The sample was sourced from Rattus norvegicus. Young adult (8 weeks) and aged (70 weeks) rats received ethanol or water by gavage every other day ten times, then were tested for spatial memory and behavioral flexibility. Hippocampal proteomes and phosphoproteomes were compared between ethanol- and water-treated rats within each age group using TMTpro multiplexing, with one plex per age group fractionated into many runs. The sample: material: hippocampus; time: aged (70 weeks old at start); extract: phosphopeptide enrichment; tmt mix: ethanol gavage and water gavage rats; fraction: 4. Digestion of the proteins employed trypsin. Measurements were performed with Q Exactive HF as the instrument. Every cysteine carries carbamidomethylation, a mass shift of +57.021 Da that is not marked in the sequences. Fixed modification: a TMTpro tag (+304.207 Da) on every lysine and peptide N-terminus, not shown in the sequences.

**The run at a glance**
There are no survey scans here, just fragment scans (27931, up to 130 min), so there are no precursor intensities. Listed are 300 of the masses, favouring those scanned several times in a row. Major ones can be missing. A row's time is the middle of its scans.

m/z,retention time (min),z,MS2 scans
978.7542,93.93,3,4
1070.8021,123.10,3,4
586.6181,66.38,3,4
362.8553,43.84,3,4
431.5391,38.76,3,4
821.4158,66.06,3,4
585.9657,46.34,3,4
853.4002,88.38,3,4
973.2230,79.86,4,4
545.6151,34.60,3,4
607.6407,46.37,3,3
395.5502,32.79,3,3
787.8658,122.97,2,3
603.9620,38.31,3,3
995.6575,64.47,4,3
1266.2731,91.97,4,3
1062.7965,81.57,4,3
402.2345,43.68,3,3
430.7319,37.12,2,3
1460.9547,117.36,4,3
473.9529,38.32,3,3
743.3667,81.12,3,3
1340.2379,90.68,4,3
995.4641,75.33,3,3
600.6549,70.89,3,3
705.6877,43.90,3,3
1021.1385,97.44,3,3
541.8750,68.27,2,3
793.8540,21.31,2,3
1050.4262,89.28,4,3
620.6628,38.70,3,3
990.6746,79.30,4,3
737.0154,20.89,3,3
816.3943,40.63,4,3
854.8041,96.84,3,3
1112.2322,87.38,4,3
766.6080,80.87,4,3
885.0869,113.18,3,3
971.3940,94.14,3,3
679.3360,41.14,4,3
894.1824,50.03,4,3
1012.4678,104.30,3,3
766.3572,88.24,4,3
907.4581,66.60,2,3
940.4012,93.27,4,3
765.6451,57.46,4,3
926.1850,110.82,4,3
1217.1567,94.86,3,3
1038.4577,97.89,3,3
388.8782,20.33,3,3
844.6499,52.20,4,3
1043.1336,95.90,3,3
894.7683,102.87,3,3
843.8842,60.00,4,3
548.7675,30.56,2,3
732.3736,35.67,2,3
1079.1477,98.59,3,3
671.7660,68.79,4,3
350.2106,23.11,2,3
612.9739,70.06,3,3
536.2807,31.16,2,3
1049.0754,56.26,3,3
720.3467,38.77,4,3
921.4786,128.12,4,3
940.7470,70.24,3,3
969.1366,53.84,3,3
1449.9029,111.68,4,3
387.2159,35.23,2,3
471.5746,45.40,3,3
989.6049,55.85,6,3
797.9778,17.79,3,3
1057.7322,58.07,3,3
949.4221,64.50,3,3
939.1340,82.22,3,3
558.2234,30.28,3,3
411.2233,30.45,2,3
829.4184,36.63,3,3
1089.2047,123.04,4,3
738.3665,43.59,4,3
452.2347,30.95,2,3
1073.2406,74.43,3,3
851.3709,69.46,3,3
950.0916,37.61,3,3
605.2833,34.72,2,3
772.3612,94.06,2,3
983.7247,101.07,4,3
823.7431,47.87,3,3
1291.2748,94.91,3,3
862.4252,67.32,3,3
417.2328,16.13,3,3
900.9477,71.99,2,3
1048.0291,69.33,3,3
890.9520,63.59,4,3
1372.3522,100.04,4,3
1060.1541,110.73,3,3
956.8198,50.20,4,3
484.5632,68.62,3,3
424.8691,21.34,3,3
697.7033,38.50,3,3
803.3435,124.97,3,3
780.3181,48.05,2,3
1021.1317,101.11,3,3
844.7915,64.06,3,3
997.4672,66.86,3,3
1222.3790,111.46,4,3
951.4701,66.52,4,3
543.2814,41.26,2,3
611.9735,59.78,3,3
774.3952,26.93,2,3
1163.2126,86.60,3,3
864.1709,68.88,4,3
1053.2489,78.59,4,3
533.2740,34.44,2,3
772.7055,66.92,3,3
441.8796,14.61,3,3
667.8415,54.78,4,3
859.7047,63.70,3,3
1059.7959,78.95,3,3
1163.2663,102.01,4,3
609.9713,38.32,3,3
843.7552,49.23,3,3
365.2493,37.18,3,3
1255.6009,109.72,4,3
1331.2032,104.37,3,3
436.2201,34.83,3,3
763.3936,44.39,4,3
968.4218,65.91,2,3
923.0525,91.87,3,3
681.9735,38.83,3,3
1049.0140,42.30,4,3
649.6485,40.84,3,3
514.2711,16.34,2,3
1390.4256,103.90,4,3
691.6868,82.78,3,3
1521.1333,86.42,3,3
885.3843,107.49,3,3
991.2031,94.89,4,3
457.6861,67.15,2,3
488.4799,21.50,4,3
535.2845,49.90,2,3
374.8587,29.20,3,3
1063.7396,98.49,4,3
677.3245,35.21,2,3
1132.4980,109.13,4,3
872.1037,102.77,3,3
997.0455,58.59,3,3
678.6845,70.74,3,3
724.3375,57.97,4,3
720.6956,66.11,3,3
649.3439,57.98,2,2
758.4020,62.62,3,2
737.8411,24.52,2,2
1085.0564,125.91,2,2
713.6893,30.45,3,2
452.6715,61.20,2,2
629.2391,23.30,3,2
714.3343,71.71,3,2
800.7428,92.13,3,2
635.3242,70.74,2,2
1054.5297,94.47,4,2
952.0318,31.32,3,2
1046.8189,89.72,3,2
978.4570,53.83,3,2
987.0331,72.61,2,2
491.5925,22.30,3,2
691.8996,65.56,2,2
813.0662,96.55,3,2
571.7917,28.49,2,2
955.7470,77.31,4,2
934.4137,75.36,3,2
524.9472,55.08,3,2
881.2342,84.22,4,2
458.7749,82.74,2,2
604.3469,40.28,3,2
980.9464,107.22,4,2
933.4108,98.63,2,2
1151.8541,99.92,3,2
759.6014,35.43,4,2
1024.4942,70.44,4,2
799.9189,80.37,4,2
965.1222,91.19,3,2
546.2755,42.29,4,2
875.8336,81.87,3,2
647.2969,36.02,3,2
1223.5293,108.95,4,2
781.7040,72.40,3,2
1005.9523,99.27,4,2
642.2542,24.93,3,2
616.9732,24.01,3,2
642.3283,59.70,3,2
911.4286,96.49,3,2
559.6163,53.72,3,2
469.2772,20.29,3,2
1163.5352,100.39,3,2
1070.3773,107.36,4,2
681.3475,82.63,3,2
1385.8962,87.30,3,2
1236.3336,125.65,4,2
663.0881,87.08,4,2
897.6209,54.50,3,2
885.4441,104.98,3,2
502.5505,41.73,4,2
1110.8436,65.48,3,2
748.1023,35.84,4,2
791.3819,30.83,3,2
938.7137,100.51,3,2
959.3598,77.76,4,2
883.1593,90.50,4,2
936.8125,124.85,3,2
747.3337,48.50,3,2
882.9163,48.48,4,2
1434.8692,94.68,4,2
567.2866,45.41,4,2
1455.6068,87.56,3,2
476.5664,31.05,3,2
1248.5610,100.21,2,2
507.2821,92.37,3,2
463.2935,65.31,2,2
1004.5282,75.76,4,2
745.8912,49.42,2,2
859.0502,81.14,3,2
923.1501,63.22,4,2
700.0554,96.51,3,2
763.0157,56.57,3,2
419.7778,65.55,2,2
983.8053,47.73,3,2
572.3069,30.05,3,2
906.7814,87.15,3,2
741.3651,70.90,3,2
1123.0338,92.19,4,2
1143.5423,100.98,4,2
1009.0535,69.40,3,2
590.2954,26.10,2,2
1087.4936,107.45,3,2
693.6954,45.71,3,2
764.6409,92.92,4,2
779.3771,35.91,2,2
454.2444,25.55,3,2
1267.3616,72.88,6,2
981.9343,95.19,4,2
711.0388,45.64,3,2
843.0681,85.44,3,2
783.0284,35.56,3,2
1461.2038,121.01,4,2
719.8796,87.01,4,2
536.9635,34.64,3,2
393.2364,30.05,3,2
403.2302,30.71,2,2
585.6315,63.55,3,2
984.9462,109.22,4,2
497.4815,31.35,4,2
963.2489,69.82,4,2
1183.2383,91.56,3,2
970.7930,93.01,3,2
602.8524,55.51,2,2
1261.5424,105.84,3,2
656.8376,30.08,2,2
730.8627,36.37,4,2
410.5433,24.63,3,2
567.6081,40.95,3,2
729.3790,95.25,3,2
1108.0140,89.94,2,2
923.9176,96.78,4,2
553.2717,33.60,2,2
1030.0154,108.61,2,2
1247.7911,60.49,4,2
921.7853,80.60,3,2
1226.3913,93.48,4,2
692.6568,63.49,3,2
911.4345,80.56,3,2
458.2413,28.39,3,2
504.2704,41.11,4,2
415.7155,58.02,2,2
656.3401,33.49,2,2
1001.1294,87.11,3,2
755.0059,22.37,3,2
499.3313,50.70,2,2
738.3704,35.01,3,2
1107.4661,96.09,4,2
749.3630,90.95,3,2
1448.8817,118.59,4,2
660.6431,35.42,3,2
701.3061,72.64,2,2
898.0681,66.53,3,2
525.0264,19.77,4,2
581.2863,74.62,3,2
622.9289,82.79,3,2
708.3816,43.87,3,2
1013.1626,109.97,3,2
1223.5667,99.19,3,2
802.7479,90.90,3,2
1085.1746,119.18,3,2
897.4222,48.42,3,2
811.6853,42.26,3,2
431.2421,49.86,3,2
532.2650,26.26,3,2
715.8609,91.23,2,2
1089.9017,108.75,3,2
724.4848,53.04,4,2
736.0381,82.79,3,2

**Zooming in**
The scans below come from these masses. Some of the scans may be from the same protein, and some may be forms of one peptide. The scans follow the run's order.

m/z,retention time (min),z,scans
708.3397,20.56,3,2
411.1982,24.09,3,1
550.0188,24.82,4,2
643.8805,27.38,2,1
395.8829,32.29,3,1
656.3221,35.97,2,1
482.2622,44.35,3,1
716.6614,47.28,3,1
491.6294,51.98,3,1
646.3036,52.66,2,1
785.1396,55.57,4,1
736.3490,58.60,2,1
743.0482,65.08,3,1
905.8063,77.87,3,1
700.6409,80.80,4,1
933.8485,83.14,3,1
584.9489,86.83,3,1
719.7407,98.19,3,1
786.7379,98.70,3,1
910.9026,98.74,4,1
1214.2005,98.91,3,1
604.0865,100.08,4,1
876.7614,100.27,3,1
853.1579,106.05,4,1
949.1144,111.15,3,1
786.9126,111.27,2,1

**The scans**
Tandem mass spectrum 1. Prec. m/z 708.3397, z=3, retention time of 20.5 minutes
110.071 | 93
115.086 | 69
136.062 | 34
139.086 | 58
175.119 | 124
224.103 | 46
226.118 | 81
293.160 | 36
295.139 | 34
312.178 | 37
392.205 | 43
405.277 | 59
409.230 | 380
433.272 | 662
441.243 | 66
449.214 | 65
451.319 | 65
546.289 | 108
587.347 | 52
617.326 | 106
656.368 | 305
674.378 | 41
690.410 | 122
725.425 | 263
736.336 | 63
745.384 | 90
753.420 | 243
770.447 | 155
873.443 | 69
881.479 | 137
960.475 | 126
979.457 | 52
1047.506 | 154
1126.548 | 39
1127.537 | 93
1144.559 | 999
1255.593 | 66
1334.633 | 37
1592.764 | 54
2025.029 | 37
Peak identities:
175.12 → y1
312.18 → y2
409.23 → y3
546.29 → y4
617.33 → y5
745.38 → y6
873.44 → y7
960.48 → y8
1047.51 → y9
1144.56 → y10
433.27 → b1
587.35 → b3
979.46 → b6
392.21 → y3-NH3
1126.55 → y10-H2O
1127.54 → y10-NH3
1255.59 → y11-NH3
1592.76 → y15-H3PO4
656.37 → b4-H3PO4
736.34 → b4-H2O
753.42 → b5-H3PO4
881.48 → b6-H3PO4
405.28 → a1
226.12 → PQ internal
110.07 → immonium H
Likeliest peptide: QPGS(+79.97)PQPSSQQAHPHR
Probability correct: 0.99
Protein: dolichyl-phosphate-mannose--protein mannosyltransferase (Tmtc1, A0ABK0LJ67)

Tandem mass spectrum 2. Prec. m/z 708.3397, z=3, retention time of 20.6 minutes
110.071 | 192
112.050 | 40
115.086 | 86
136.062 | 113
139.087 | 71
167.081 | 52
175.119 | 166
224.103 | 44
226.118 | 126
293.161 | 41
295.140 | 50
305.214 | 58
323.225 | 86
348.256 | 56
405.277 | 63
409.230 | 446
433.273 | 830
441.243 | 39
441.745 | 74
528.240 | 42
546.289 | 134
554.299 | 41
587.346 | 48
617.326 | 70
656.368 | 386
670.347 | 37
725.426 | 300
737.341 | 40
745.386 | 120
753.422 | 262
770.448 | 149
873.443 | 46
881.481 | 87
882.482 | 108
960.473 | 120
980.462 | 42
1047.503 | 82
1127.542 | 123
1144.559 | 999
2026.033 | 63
Same precursor as scan 1 and at about the same time. Shared peaks include scan 1's y3, y4, y5, y6, y7, y8, y9 and y10.
Peak identities:
175.12 → y1
409.23 → y3
546.29 → y4
617.33 → y5
745.39 → y6
873.44 → y7
960.47 → y8
1047.50 → y9
1144.56 → y10
433.27 → b1
587.35 → b3
1127.54 → y10-NH3
656.37 → b4-H3PO4
753.42 → b5-H3PO4
881.48 → b6-H3PO4
405.28 → a1
226.12 → PQ internal
528.24 → PSSQQ internal
110.07 → immonium H
305.21 → tag ion
Likeliest peptide: QPGS(+79.97)PQPSSQQAHPHR
Probability correct: 0.99
Protein: dolichyl-phosphate-mannose--protein mannosyltransferase (Tmtc1, A0ABK0LJ67)

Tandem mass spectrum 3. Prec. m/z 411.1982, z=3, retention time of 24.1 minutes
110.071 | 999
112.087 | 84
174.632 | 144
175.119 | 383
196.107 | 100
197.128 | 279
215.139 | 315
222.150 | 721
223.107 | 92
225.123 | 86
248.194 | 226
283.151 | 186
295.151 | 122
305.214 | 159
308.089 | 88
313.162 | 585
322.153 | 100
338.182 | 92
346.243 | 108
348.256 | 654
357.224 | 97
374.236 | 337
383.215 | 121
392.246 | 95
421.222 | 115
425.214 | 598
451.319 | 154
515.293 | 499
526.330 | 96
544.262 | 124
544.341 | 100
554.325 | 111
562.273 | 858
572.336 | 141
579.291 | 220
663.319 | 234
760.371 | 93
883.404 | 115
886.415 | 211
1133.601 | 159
Peak identities:
175.12 → y1
338.18 → y2
425.21 → y3
562.27 → y4
663.32 → y5
760.37 → y6
544.26 → y4-H2O
572.34 → b3-H3PO4
110.07 → immonium H
112.09 → immonium R-NH3
305.21 → tag ion
Likeliest peptide: S(+79.97)PTHSYR
Probability correct: 0.98
Protein: Microtubule-associated serine/threonine-protein kinase 1 (Mast1, Q810W7)

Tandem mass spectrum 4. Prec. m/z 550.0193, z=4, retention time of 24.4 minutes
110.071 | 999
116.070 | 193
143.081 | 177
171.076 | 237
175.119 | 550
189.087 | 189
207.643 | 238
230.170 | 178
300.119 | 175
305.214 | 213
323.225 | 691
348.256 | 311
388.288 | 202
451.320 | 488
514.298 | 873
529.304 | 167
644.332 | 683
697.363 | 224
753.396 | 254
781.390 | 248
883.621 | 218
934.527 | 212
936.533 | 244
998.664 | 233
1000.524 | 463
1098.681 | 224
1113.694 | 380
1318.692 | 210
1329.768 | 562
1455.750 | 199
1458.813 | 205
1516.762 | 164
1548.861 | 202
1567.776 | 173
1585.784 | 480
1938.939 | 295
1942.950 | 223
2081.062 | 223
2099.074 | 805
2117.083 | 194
Peak identities: none
Likeliest peptide: unidentified

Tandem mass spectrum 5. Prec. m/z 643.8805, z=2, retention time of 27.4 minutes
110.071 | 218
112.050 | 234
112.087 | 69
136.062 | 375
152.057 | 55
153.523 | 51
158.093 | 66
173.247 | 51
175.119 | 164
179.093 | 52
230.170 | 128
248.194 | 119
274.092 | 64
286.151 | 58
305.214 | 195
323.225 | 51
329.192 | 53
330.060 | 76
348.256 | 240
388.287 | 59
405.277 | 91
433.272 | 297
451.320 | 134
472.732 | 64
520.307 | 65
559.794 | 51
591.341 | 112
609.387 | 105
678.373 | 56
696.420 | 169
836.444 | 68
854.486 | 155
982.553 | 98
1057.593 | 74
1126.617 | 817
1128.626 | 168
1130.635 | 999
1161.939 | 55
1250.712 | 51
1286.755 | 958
Peak identities:
451.32 → y1
609.39 → y3
696.42 → y4
854.49 → y6
433.27 → b1
520.31 → b2
591.34 → b3
678.37 → b4
836.44 → b6
405.28 → a1
1286.76 → precursor
305.21 → tag ion
Likeliest peptide: QSASGTK
Probability correct: 0.75
Close rivals: another sequence or form (0.25)
Protein: ATP-dependent 6-phosphofructokinase, platelet type (Pfkp, P47860) (or a close relative), if the peptide is right

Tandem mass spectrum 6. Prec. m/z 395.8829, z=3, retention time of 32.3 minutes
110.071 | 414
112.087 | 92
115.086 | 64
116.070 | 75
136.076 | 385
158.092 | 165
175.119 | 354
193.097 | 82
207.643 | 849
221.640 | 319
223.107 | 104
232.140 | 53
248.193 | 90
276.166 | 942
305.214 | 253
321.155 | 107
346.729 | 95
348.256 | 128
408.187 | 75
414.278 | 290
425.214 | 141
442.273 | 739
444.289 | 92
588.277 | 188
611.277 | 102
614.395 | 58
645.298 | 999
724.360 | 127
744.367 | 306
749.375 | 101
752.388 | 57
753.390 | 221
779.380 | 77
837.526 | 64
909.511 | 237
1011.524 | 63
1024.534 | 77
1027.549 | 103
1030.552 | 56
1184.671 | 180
Peak identities:
175.12 → y1
425.21 → y3
588.28 → y4
645.30 → y5
744.37 → y6
442.27 → b1
221.64 → b1++
1011.52 → b6
158.09 → y1-NH3
321.16 → y2-NH3
408.19 → y3-NH3
414.28 → a1
110.07 → immonium H
112.09 → immonium R-NH3
136.08 → immonium Y
305.21 → tag ion
Likeliest peptide: HVGYSYR
Probability correct: 0.99
Protein: Glutamate receptor 1 (Gria1, P19490)

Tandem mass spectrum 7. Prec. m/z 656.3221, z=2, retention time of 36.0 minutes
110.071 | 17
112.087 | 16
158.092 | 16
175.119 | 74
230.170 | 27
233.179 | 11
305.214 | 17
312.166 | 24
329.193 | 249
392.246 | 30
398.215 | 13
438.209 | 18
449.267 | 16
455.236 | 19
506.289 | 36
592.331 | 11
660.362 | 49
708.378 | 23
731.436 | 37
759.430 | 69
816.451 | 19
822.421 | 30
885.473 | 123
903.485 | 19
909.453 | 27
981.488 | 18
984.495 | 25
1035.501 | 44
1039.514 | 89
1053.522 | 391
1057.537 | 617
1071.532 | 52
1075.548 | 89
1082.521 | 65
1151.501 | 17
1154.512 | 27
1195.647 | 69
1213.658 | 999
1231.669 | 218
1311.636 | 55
Peak identities:
175.12 → y1
329.19 → y3
392.25 → b1
449.27 → b2
506.29 → b3
660.36 → b5
759.43 → b6
816.45 → b7
158.09 → y1-NH3
312.17 → y3-NH3
398.22 → y4-H3PO4
455.24 → y5-H3PO4
708.38 → y8-H3PO4
822.42 → y10-H3PO4
885.47 → b8-H3PO4
731.44 → a6
1311.64 → precursor
112.09 → immonium R-NH3
305.21 → tag ion
Likeliest peptide: SGGPGVGS(+79.97)PGR
Probability correct: 0.99
Protein: Rho guanine nucleotide exchange factor 25 (Arhgef25, Q6P720)

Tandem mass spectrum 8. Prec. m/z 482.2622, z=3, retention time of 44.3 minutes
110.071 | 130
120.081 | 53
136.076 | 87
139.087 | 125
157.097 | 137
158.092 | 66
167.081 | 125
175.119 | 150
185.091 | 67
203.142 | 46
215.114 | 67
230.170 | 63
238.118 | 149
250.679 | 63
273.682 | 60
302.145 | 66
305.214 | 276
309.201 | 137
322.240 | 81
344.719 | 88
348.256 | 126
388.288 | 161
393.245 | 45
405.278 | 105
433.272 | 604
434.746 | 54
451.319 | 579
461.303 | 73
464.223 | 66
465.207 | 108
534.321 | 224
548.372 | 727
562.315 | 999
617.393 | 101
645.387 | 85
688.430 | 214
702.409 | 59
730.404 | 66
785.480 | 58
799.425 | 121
Peak identities:
451.32 → y1
548.37 → y2
433.27 → b1
562.32 → b2
730.40 → b4
617.39 → y3-H3PO4
309.20 → y3-H3PO4++
688.43 → y4-H3PO4
344.72 → y4-H3PO4++
785.48 → y5-H3PO4
393.25 → y5-H3PO4++
799.43 → b5-H3PO4
405.28 → a1
534.32 → a2
702.41 → a4
305.21 → tag ion
Likeliest peptide: QEPAS(+79.97)PK
Probability correct: 0.99
Protein: Nuclear receptor coactivator 2 (Ncoa2, Q9WUI9)

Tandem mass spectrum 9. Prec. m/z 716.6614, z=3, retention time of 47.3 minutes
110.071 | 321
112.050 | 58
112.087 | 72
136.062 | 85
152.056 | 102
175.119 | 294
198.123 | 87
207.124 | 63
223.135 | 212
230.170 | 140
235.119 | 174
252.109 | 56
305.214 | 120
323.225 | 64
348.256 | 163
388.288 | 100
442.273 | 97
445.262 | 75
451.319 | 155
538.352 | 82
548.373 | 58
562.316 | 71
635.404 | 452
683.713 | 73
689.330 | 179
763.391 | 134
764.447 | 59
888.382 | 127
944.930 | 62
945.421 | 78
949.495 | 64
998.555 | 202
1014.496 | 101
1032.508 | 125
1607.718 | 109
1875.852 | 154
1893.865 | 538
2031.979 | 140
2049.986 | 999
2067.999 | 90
Peak identities:
175.12 → y1
445.26 → y4
223.14 → y4++
689.33 → y6
442.27 → b1
888.38 → y8-NH3
1032.51 → b7-H3PO4
110.07 → immonium H
112.09 → immonium R-NH3
305.21 → tag ion
Likeliest peptide: HFGS(+79.97)TESITDEDGGRR
Probability correct: 0.50
Close rivals: HFGST(+79.97)ESITDEDGGRR (0.20); HFGSTES(+79.97)ITDEDGGRR (0.20); another sequence or form (0.10)
Same sequence; the site is what is uncertain.
Protein: Microtubule-associated serine/threonine-protein kinase 1 (Mast1, Q810W7)

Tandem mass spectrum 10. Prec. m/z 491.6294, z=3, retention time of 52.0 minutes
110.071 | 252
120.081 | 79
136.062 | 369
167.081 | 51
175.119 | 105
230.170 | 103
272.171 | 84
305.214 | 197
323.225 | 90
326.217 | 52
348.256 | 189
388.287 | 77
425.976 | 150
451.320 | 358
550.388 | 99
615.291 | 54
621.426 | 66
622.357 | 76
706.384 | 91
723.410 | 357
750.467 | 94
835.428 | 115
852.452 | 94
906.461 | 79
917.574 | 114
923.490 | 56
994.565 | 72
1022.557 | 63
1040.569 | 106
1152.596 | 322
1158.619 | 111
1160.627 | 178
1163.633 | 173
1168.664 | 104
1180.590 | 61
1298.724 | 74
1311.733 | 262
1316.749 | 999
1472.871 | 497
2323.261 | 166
Peak identities:
451.32 → y1
550.39 → y2
621.43 → y3
750.47 → y4
723.41 → b3
852.45 → b4
923.49 → b5
1022.56 → b6
706.38 → b3-NH3
835.43 → b4-NH3
906.46 → b5-NH3
994.57 → a6
1472.87 → precursor
120.08 → immonium F
305.21 → tag ion
Likeliest peptide: RFDEAVK
Probability correct: 0.99
Protein: ATP-dependent 6-phosphofructokinase, platelet type (Pfkp, P47860)

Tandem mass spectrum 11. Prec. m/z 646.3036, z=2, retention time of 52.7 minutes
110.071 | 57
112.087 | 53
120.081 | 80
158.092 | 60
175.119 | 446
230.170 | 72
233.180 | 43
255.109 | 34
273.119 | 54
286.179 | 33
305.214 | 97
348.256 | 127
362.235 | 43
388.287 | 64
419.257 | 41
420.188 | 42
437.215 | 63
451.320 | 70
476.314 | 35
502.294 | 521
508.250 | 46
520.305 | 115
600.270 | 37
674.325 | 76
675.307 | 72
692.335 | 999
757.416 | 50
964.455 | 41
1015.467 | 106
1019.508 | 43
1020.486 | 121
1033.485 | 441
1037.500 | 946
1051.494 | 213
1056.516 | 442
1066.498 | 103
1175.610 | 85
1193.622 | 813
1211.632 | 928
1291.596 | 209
Peak identities:
175.12 → y1
437.22 → y3
508.25 → y4
692.34 → y6
362.24 → b1
419.26 → b2
600.27 → b3
158.09 → y1-NH3
273.12 → y2-NH3
420.19 → y3-NH3
674.33 → y6-H2O
675.31 → y6-NH3
502.29 → b3-H3PO4
757.42 → b6-H3PO4
1019.51 → b8-H3PO4
1291.60 → precursor
112.09 → immonium R-NH3
120.08 → immonium F
305.21 → tag ion
Likeliest peptide: GGT(+79.97)PSAFDR
Probability correct: 0.99
Protein: ATP-dependent 6-phosphofructokinase, platelet type (Pfkp, P47860) (or a close relative)

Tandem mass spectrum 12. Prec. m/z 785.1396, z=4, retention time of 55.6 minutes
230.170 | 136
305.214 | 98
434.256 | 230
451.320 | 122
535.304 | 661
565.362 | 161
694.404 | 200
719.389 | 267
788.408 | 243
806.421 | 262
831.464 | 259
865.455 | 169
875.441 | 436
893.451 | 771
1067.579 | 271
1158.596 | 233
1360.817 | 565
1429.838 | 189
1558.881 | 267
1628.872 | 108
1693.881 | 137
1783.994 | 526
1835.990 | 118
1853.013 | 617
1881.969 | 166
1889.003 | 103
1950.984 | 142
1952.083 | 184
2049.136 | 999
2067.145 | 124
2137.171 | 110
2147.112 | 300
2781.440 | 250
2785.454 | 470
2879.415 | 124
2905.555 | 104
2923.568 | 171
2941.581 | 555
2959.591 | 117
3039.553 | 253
Peak identities:
451.32 → y1
565.36 → y2
694.40 → y3
831.46 → y4
1360.82 → y6
1881.97 → y10
434.26 → b1
535.30 → b2
719.39 → b4
806.42 → b5
893.45 → b6
1429.84 → y7-H3PO4
1558.88 → y8-H3PO4
1783.99 → y10-H3PO4
1950.98 → y11-H3PO4
2147.11 → y13-H3PO4
788.41 → b5-H2O
875.44 → b6-H2O
1158.60 → b9-H3PO4
865.46 → a6
305.21 → tag ion
Likeliest peptide: ETPSSSPVS(+79.97)PQES(+79.97)PKHENK
Probability correct: 0.98
Protein: Sorbin and SH3 domain containing 1 (Sorbs1, A0ABK0LDC1)

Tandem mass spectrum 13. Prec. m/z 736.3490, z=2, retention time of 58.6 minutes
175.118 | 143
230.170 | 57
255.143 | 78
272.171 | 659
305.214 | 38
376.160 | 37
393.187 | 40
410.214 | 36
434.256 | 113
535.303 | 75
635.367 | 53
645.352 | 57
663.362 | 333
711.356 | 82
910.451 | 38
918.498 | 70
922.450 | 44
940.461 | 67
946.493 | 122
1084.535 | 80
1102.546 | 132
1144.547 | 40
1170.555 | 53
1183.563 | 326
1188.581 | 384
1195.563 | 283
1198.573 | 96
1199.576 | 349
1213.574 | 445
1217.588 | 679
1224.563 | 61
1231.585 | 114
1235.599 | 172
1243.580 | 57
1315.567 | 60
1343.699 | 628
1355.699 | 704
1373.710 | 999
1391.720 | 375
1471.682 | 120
Peak identities:
175.12 → y1
272.17 → y2
434.26 → b1
535.30 → b2
663.36 → b3
946.49 → b5
255.14 → y2-NH3
711.36 → y6-H3PO4
940.46 → y8-H3PO4
645.35 → b3-H2O
1102.55 → b7-H3PO4
635.37 → a3
918.50 → a5
1471.68 → precursor
305.21 → tag ion
Likeliest peptide: ETQPWSS(+79.97)PR
Probability correct: 0.95
Protein: Neurofibromin (Nf1, P97526)

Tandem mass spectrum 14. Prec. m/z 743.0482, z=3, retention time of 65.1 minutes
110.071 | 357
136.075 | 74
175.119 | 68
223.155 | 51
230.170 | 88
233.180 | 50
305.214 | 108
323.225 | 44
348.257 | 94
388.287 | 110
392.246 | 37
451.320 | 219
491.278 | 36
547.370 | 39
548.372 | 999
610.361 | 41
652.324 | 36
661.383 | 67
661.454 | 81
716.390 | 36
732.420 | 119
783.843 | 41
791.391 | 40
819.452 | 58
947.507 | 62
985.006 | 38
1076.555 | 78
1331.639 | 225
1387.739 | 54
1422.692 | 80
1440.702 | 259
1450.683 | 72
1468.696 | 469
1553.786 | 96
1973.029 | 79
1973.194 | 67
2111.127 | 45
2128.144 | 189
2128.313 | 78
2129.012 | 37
Peak identities:
451.32 → y1
548.37 → y2
661.45 → y3
491.28 → b2
661.38 → b4
732.42 → b5
819.45 → b6
947.51 → b7
1076.56 → b8
783.84 → b12++
1331.64 → b11-H3PO4
1468.70 → b12-H3PO4
791.39 → b13-H3PO4++
110.07 → immonium H
305.21 → tag ion
Likeliest peptide: GELGASQEGS(+79.97)EHIPK
Probability correct: 0.99
Protein: Sorbin and SH3 domain containing 1 (Sorbs1, A0ABK0LDC1)

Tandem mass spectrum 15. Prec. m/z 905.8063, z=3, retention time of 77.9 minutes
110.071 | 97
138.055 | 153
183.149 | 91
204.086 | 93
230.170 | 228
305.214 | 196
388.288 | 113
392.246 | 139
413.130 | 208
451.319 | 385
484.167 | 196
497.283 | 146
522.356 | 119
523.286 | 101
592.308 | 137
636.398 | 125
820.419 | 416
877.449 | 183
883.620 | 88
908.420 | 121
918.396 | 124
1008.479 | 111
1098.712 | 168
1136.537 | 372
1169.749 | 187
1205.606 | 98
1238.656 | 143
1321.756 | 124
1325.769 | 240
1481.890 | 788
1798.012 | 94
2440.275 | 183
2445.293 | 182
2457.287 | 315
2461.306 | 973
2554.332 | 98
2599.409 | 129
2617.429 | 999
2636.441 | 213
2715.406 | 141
Peak identities:
451.32 → y1
883.62 → y2
1098.71 → y4
1169.75 → y5
1481.89 → y8
1798.01 → y11
392.25 → b1
523.29 → b2
918.40 → b5
592.31 → b3-H3PO4
820.42 → b5-H3PO4
1008.48 → b7-H3PO4
1136.54 → b8-H3PO4
2715.41 → precursor
305.21 → tag ion
Likeliest peptide: SMS(+79.97)LDMGQPSQANTKK
Probability correct: 0.99
Protein: Neurofibromin (Nf1, P97526)

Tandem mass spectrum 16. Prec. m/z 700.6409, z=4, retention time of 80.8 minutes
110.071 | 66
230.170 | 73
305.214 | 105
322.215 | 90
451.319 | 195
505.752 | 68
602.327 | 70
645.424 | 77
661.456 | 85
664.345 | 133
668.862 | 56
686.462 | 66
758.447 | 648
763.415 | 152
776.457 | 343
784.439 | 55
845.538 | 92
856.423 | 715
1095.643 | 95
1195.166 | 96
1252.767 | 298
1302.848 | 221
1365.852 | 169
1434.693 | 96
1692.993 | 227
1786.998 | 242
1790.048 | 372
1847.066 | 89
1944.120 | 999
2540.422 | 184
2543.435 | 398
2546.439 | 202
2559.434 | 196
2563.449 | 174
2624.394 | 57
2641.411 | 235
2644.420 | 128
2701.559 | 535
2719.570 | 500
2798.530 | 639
Peak identities:
451.32 → y1
661.46 → y3
845.54 → y5
1252.77 → y9
1365.85 → y10
1692.99 → y13
1790.05 → y14
1847.07 → y15
1944.12 → y16
856.42 → b4
505.75 → b6++
1434.69 → b10
322.22 → b3-H3PO4++
758.45 → b4-H3PO4
668.86 → b10-H3PO4++
305.21 → tag ion
Likeliest peptide: LRS(+79.97)DPGPPTEIPGPRPSPLK
Probability correct: 0.99
Protein: FYVE, RhoGEF and PH domain-containing protein 1 (Fgd1, A0A8I5ZMG2)

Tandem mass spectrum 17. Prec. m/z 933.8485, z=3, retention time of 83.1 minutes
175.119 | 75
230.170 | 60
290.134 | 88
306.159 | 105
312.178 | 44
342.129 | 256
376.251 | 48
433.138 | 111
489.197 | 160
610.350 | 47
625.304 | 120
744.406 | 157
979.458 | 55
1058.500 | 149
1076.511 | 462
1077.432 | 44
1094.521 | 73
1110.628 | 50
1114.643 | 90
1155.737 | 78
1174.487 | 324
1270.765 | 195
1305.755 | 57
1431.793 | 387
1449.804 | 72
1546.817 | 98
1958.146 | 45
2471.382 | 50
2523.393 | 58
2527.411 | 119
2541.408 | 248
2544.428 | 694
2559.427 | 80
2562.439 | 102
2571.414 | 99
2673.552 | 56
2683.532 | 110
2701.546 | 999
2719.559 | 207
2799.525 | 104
Peak identities:
175.12 → y1
306.16 → y2
744.41 → y6
1305.76 → y8
376.25 → b1
610.35 → b3
1155.74 → b5
1270.77 → b6
1431.79 → y10-H3PO4
1546.82 → y11-H3PO4
1958.15 → b10-H3PO4
2799.53 → precursor
Likeliest peptide: AAYLKDGS(+79.97)KEPIVEMR
Probability correct: 0.99
Protein: Neural cell adhesion molecule 2 (Ncam2, A0ABK0LEM6)

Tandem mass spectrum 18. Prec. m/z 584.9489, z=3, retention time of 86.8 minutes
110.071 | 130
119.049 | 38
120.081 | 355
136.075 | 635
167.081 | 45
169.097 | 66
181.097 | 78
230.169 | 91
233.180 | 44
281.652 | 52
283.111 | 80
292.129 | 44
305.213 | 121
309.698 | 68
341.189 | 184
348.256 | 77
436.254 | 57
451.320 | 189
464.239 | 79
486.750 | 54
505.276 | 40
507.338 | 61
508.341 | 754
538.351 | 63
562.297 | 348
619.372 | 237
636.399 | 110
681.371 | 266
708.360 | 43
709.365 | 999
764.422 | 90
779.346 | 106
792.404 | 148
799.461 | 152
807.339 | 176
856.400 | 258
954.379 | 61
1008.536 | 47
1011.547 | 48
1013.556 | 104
Peak identities:
451.32 → y1
508.34 → y2
636.40 → y3
799.46 → y4
436.25 → b1
807.34 → b4
954.38 → b5
619.37 → y3-NH3
505.28 → b2-H3PO4
562.30 → b3-H3PO4
709.37 → b4-H3PO4
856.40 → b5-H3PO4
779.35 → a4
292.13 → YQ internal
120.08 → immonium F
136.08 → immonium Y
305.21 → tag ion
Likeliest peptide: MS(+79.97)GFM(+15.99)YQGK
Probability correct: 0.99
Protein: Rho guanine nucleotide exchange factor 6 (Arhgef6, Q5XXR3)

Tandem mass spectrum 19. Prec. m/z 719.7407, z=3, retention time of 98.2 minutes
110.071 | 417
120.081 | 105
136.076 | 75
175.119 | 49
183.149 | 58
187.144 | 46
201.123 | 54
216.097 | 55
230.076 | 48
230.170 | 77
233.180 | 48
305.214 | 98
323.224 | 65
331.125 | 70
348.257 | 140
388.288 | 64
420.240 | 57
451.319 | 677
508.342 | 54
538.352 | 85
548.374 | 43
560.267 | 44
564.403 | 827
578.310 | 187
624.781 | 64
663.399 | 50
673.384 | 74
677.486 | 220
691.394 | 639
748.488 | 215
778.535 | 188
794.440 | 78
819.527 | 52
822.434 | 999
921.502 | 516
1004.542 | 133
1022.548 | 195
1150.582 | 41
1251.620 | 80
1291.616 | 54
Peak identities:
451.32 → y1
564.40 → y2
677.49 → y3
778.54 → y4
420.24 → b1
578.31 → b3
691.39 → b4
822.43 → b5
921.50 → b6
1022.55 → b7
1251.62 → b9
673.38 → b4-H2O
1004.54 → b7-H2O
1291.62 → b10-NH3
663.40 → a4
794.44 → a5
201.12 → SL internal
216.10 → TN internal
230.08 → ND internal
331.13 → TND internal
305.21 → tag ion
Likeliest peptide: DASLMVTNDGATILK
Probability correct: 0.99
Protein: T-complex protein 1 subunit beta (Cct2, Q5XIM9)

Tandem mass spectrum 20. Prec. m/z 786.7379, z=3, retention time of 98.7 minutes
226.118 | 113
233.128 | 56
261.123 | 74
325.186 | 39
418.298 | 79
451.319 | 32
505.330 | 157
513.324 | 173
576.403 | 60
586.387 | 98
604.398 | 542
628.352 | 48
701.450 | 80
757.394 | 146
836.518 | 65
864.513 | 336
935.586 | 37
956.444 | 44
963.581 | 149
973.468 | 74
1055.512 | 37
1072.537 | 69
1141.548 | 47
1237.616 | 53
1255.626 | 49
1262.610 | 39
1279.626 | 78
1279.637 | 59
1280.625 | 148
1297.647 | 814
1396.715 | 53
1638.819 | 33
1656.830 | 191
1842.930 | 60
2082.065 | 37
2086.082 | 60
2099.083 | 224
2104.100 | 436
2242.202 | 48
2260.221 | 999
Peak identities:
418.30 → b1
505.33 → b2
604.40 → b3
701.45 → b4
864.51 → b5
963.58 → b6
513.32 → y4-H3PO4
628.35 → y5-H3PO4
757.39 → y6-H3PO4
973.47 → y8-H3PO4
1072.54 → y9-H3PO4
1297.65 → y11-H3PO4
1396.72 → y12-H3PO4
1656.83 → y14-H3PO4
1842.93 → y16-H3PO4
586.39 → b3-H2O
576.40 → a3
836.52 → a5
935.59 → a6
226.12 → PQ internal
233.13 → PY-CO internal
261.12 → PY internal
325.19 → VPQ internal
Likeliest peptide: LSVPYVPQVTDEDRLS(+79.97)R
Probability correct: 0.99
Protein: EFR3 homolog A (Efr3a, A0ABK0LXL3)

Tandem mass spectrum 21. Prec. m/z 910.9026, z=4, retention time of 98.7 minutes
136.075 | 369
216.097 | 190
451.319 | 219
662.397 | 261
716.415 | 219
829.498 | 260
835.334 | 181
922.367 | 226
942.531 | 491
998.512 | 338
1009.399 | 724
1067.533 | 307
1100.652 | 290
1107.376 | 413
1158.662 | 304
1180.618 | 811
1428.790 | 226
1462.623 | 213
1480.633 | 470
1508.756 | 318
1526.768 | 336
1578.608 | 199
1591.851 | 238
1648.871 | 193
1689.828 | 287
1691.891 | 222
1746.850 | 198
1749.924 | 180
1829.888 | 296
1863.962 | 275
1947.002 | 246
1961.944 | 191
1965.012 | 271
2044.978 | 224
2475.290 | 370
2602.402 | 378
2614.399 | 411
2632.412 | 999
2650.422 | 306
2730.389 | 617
Peak identities:
1107.38 → y9
1578.61 → y14
998.51 → b5
1526.77 → b11
1689.83 → b12
1746.85 → b13
1961.94 → b15
835.33 → y7-H3PO4
922.37 → y8-H3PO4
1009.40 → y9-H3PO4
1480.63 → y14-H3PO4
716.42 → b3-H3PO4
829.50 → b4-H3PO4
1067.53 → b6-H2O
1100.65 → b7-H3PO4
1180.62 → b7-H2O
1428.79 → b11-H3PO4
1508.76 → b11-H2O
1591.85 → b12-H3PO4
1648.87 → b13-H3PO4
1749.92 → b14-H3PO4
1829.89 → b14-H2O
1863.96 → b15-H3PO4
1965.01 → b16-H3PO4
2044.98 → b16-H2O
216.10 → TN internal
136.08 → immonium Y
Likeliest peptide: RWS(+79.97)LASLPSSGYGTNTPSSTVSSSCS(+79.97)SQER
Probability correct: 0.35
Close rivals: RWS(+79.97)LASLPSSGYGTNTPSSTVSSSCSS(+79.97)QER (0.30); RWS(+79.97)LASLPSSGYGTNTPSSTVSSS(+79.97)CSSQER (0.20)
Same sequence; the site is what is uncertain.
Protein: Microtubule-associated serine/threonine-protein kinase 1 (Mast1, Q810W7)

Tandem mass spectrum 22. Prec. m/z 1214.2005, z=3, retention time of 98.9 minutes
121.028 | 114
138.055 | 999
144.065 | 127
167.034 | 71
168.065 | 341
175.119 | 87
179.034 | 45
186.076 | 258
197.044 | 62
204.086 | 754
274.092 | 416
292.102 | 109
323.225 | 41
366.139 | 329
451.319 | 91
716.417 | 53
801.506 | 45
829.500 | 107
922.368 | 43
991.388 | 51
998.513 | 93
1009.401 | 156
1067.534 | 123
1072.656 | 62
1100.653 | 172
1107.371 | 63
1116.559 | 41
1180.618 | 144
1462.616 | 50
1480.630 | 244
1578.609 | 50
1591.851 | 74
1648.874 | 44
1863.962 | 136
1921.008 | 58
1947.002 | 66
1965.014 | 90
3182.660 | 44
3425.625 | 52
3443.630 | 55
Peak identities:
175.12 → y1
1107.37 → y9
1578.61 → y14
998.51 → b5
922.37 → y8-H3PO4
1009.40 → y9-H3PO4
1480.63 → y14-H3PO4
716.42 → b3-H3PO4
829.50 → b4-H3PO4
1067.53 → b6-H2O
1100.65 → b7-H3PO4
1180.62 → b7-H2O
1591.85 → b12-H3PO4
1648.87 → b13-H3PO4
1863.96 → b15-H3PO4
1965.01 → b16-H3PO4
Likeliest peptide: RWS(+79.97)LASLPSSGYGTNTPSSTVSSSCSS(+79.97)QER
Probability correct: 0.30
Close rivals: RWS(+79.97)LASLPSSGYGTNTPSSTVSSSCS(+79.97)SQER (0.25); RWS(+79.97)LASLPSSGYGTNTPSSTVSSS(+79.97)CSSQER (0.20); RWS(+79.97)LASLPSSGYGTNTPSSTVSS(+79.97)SCSSQER (0.10); another sequence or form (0.15)
Same sequence; the site is what is uncertain.
Protein: Microtubule-associated serine/threonine-protein kinase 1 (Mast1, Q810W7)

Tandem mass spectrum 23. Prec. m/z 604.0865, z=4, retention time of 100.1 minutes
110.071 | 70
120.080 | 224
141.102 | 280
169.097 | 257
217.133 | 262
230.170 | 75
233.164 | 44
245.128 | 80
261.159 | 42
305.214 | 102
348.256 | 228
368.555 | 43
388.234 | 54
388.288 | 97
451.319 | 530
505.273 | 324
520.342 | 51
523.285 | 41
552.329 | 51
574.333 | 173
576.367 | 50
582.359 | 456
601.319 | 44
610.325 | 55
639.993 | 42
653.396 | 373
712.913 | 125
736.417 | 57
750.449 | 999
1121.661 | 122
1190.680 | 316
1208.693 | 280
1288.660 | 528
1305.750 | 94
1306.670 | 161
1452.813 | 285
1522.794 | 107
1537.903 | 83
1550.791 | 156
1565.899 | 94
Peak identities:
451.32 → y1
582.36 → y2
653.40 → y3
750.45 → y4
523.29 → b2
610.33 → b5++
1306.67 → b6
1550.79 → b8
505.27 → b2-H2O
1121.66 → b5-H3PO4
601.32 → b5-H2O++
1208.69 → b6-H3PO4
1288.66 → b6-H2O
1305.75 → b7-H3PO4
1452.81 → b8-H3PO4
1565.90 → b9-H3PO4
1522.79 → a8
141.10 → PA-CO internal
169.10 → PA internal
217.13 → PF-CO internal
233.16 → FL-CO internal
245.13 → PF internal
261.16 → FL internal
520.34 → KS internal
120.08 → immonium F
305.21 → tag ion
Likeliest peptide: MSPS(+79.97)KSPFLPAMK
Probability correct: 0.55
Close rivals: MS(+79.97)PSKSPFLPAMK (0.35); MSPSKS(+79.97)PFLPAMK (0.05)
Same sequence; the site is what is uncertain.
Protein: AT-rich interaction domain 1B (Arid1b, A0ABK0M6J6)

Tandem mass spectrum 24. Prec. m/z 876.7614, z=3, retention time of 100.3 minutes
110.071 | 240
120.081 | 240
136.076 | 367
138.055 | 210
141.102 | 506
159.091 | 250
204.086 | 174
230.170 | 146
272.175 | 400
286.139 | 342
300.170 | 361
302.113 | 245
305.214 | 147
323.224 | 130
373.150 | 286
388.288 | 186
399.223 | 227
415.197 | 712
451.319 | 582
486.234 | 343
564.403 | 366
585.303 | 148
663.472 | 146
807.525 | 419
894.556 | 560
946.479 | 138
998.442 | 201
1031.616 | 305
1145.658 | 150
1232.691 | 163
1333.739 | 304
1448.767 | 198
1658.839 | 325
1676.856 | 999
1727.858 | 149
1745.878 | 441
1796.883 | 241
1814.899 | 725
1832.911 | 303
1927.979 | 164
Peak identities: none
Likeliest peptide: no peptide assigned

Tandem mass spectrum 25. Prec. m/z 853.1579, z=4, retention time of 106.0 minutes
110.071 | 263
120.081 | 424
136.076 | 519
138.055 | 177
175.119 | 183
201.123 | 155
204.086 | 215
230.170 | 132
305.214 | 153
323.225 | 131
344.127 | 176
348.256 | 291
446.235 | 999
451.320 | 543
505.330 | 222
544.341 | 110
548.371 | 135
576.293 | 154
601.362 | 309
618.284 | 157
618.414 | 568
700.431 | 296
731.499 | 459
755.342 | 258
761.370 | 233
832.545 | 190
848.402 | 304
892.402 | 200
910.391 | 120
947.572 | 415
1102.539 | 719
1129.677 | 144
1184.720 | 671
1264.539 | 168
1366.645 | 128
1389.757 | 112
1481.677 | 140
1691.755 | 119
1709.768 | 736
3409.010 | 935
Peak identities:
175.12 → y1
446.24 → y4
618.28 → y6
755.34 → y7
892.40 → y8
1102.54 → y10
1366.65 → y12
1481.68 → y13
1709.77 → y15
505.33 → b2
618.41 → b3
731.50 → b4
832.55 → b5
947.57 → b6
1691.76 → y15-H2O
1129.68 → b8-H3PO4
1389.76 → b10-H3PO4
344.13 → PMD internal
110.07 → immonium H
136.08 → immonium Y
305.21 → tag ion
Likeliest peptide: SLLLTDIS(+79.97)MENVPMDTYPIHHGDPSSR
Probability correct: 0.99
Protein: Neurofibromin (Nf1, P97526)

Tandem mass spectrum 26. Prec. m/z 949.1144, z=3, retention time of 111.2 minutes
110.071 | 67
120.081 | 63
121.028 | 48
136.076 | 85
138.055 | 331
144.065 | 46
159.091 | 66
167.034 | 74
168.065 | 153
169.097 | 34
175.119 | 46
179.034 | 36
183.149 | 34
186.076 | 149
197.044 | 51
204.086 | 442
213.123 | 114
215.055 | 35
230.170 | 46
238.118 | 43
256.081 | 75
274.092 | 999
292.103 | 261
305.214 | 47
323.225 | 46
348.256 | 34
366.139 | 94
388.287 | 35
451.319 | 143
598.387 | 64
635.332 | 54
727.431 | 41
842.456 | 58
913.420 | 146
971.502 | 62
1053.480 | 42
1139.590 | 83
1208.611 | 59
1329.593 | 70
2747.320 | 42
Peak identities:
451.32 → y1
598.39 → y2
727.43 → y3
842.46 → y4
971.50 → y5
1139.59 → y7
635.33 → b3
913.42 → b5
1329.59 → b8
1208.61 → y8-H3PO4
120.08 → immonium F
136.08 → immonium Y
159.09 → immonium W
305.21 → tag ion
Likeliest peptide: TNDYDWTEPLS(+79.97)PAEDEFK
Probability correct: 0.90
Protein: dipeptidyl-peptidase IV (Dpp9, A0A8I6GBE0)

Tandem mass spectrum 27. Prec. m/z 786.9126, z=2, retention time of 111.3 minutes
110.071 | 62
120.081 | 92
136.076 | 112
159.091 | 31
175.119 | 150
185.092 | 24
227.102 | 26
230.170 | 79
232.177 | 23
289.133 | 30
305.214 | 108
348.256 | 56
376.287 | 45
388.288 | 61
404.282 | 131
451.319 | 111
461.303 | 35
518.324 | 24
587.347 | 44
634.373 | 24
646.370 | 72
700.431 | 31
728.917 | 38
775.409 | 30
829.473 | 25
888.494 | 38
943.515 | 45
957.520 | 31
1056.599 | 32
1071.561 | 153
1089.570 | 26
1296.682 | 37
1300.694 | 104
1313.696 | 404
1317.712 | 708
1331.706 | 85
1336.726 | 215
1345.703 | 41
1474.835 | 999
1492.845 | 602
Peak identities:
175.12 → y1
646.37 → y5
775.41 → y6
888.49 → y7
404.28 → b1
461.30 → b2
518.32 → b3
289.13 → y2-NH3
957.52 → y8-H3PO4
1071.56 → y10-H3PO4
587.35 → b4-H3PO4
700.43 → b5-H3PO4
829.47 → b6-H3PO4
943.52 → b7-H3PO4
1056.60 → b8-H3PO4
376.29 → a1
305.21 → tag ion
Likeliest peptide: VGGS(+79.97)IENLLMR
Probability correct: 0.99
Protein: Sorbin and SH3 domain containing 1 (Sorbs1, A0ABK0LDC1)

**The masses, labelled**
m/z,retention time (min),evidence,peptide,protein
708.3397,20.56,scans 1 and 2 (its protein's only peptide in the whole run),QPGS(+79.97)PQPSSQQAHPHR,Tmtc1 (rests on one peptide)
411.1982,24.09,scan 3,S(+79.97)PTHSYR,Mast1
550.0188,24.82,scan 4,not assigned,-
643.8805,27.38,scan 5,QSASGTK (uncertain),"Pfkp (or a close relative), if the peptide is right"
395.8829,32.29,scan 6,HVGYSYR,Gria1
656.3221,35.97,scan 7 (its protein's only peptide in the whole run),SGGPGVGS(+79.97)PGR,Arhgef25 (rests on one peptide)
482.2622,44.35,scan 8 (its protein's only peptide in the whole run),QEPAS(+79.97)PK,Ncoa2 (rests on one peptide)
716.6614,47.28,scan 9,HFGS(+79.97)TESITDEDGGRR (site uncertain),Mast1
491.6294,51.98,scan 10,RFDEAVK,Pfkp
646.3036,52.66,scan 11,GGT(+79.97)PSAFDR,Pfkp (or a close relative)
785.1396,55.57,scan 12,ETPSSSPVS(+79.97)PQES(+79.97)PKHENK,Sorbs1
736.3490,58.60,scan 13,ETQPWSS(+79.97)PR,Nf1
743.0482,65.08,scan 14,GELGASQEGS(+79.97)EHIPK,Sorbs1
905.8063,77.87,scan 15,SMS(+79.97)LDMGQPSQANTKK,Nf1
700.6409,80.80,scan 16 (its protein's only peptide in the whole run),LRS(+79.97)DPGPPTEIPGPRPSPLK,Fgd1 (rests on one peptide)
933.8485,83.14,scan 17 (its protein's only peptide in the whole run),AAYLKDGS(+79.97)KEPIVEMR,Ncam2 (rests on one peptide)
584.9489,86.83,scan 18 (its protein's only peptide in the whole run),MS(+79.97)GFM(+15.99)YQGK,Arhgef6 (rests on one peptide)
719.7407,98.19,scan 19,DASLMVTNDGATILK,Cct2
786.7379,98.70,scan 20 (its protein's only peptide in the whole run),LSVPYVPQVTDEDRLS(+79.97)R,Efr3a (rests on one peptide)
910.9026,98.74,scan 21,RWS(+79.97)LASLPSSGYGTNTPSSTVSSSCS(+79.97)SQER (site uncertain),Mast1
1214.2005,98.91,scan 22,RWS(+79.97)LASLPSSGYGTNTPSSTVSSSCSS(+79.97)QER (site uncertain),Mast1
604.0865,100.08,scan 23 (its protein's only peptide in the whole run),MSPS(+79.97)KSPFLPAMK (site uncertain),Arid1b (rests on one peptide)
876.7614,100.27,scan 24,not assigned,-
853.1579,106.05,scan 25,SLLLTDIS(+79.97)MENVPMDTYPIHHGDPSSR,Nf1
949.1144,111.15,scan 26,TNDYDWTEPLS(+79.97)PAEDEFK,Dpp9
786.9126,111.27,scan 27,VGGS(+79.97)IENLLMR,Sorbs1

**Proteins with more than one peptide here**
- Scans 3, 9, 21 and 22: 3 peptides of Microtubule-associated serine/threonine-protein kinase 1 (Mast1, Q810W7). These scans cover residues 88-117, 136-151 and 1138-1144 of its 1570 residues.
- Scans 10 and 11: 2 peptides of ATP-dependent 6-phosphofructokinase, platelet type (Pfkp, P47860). These scans cover residues 311-319 and 375-381 of its 788 residues. 1 of the peptides could also come from a close relative. Scan 5 may belong here too.
- Scans 12, 14 and 27: 3 peptides of Sorbin and SH3 domain containing 1 (Sorbs1, A0ABK0LDC1). These scans cover residues 80-98, 635-645 and 723-737 of its 1623 residues.
- Scans 13, 15 and 25: 3 peptides of Neurofibromin (Nf1, P97526). These scans cover residues 2441-2467, 2471-2479 and 2502-2517 of its 2820 residues.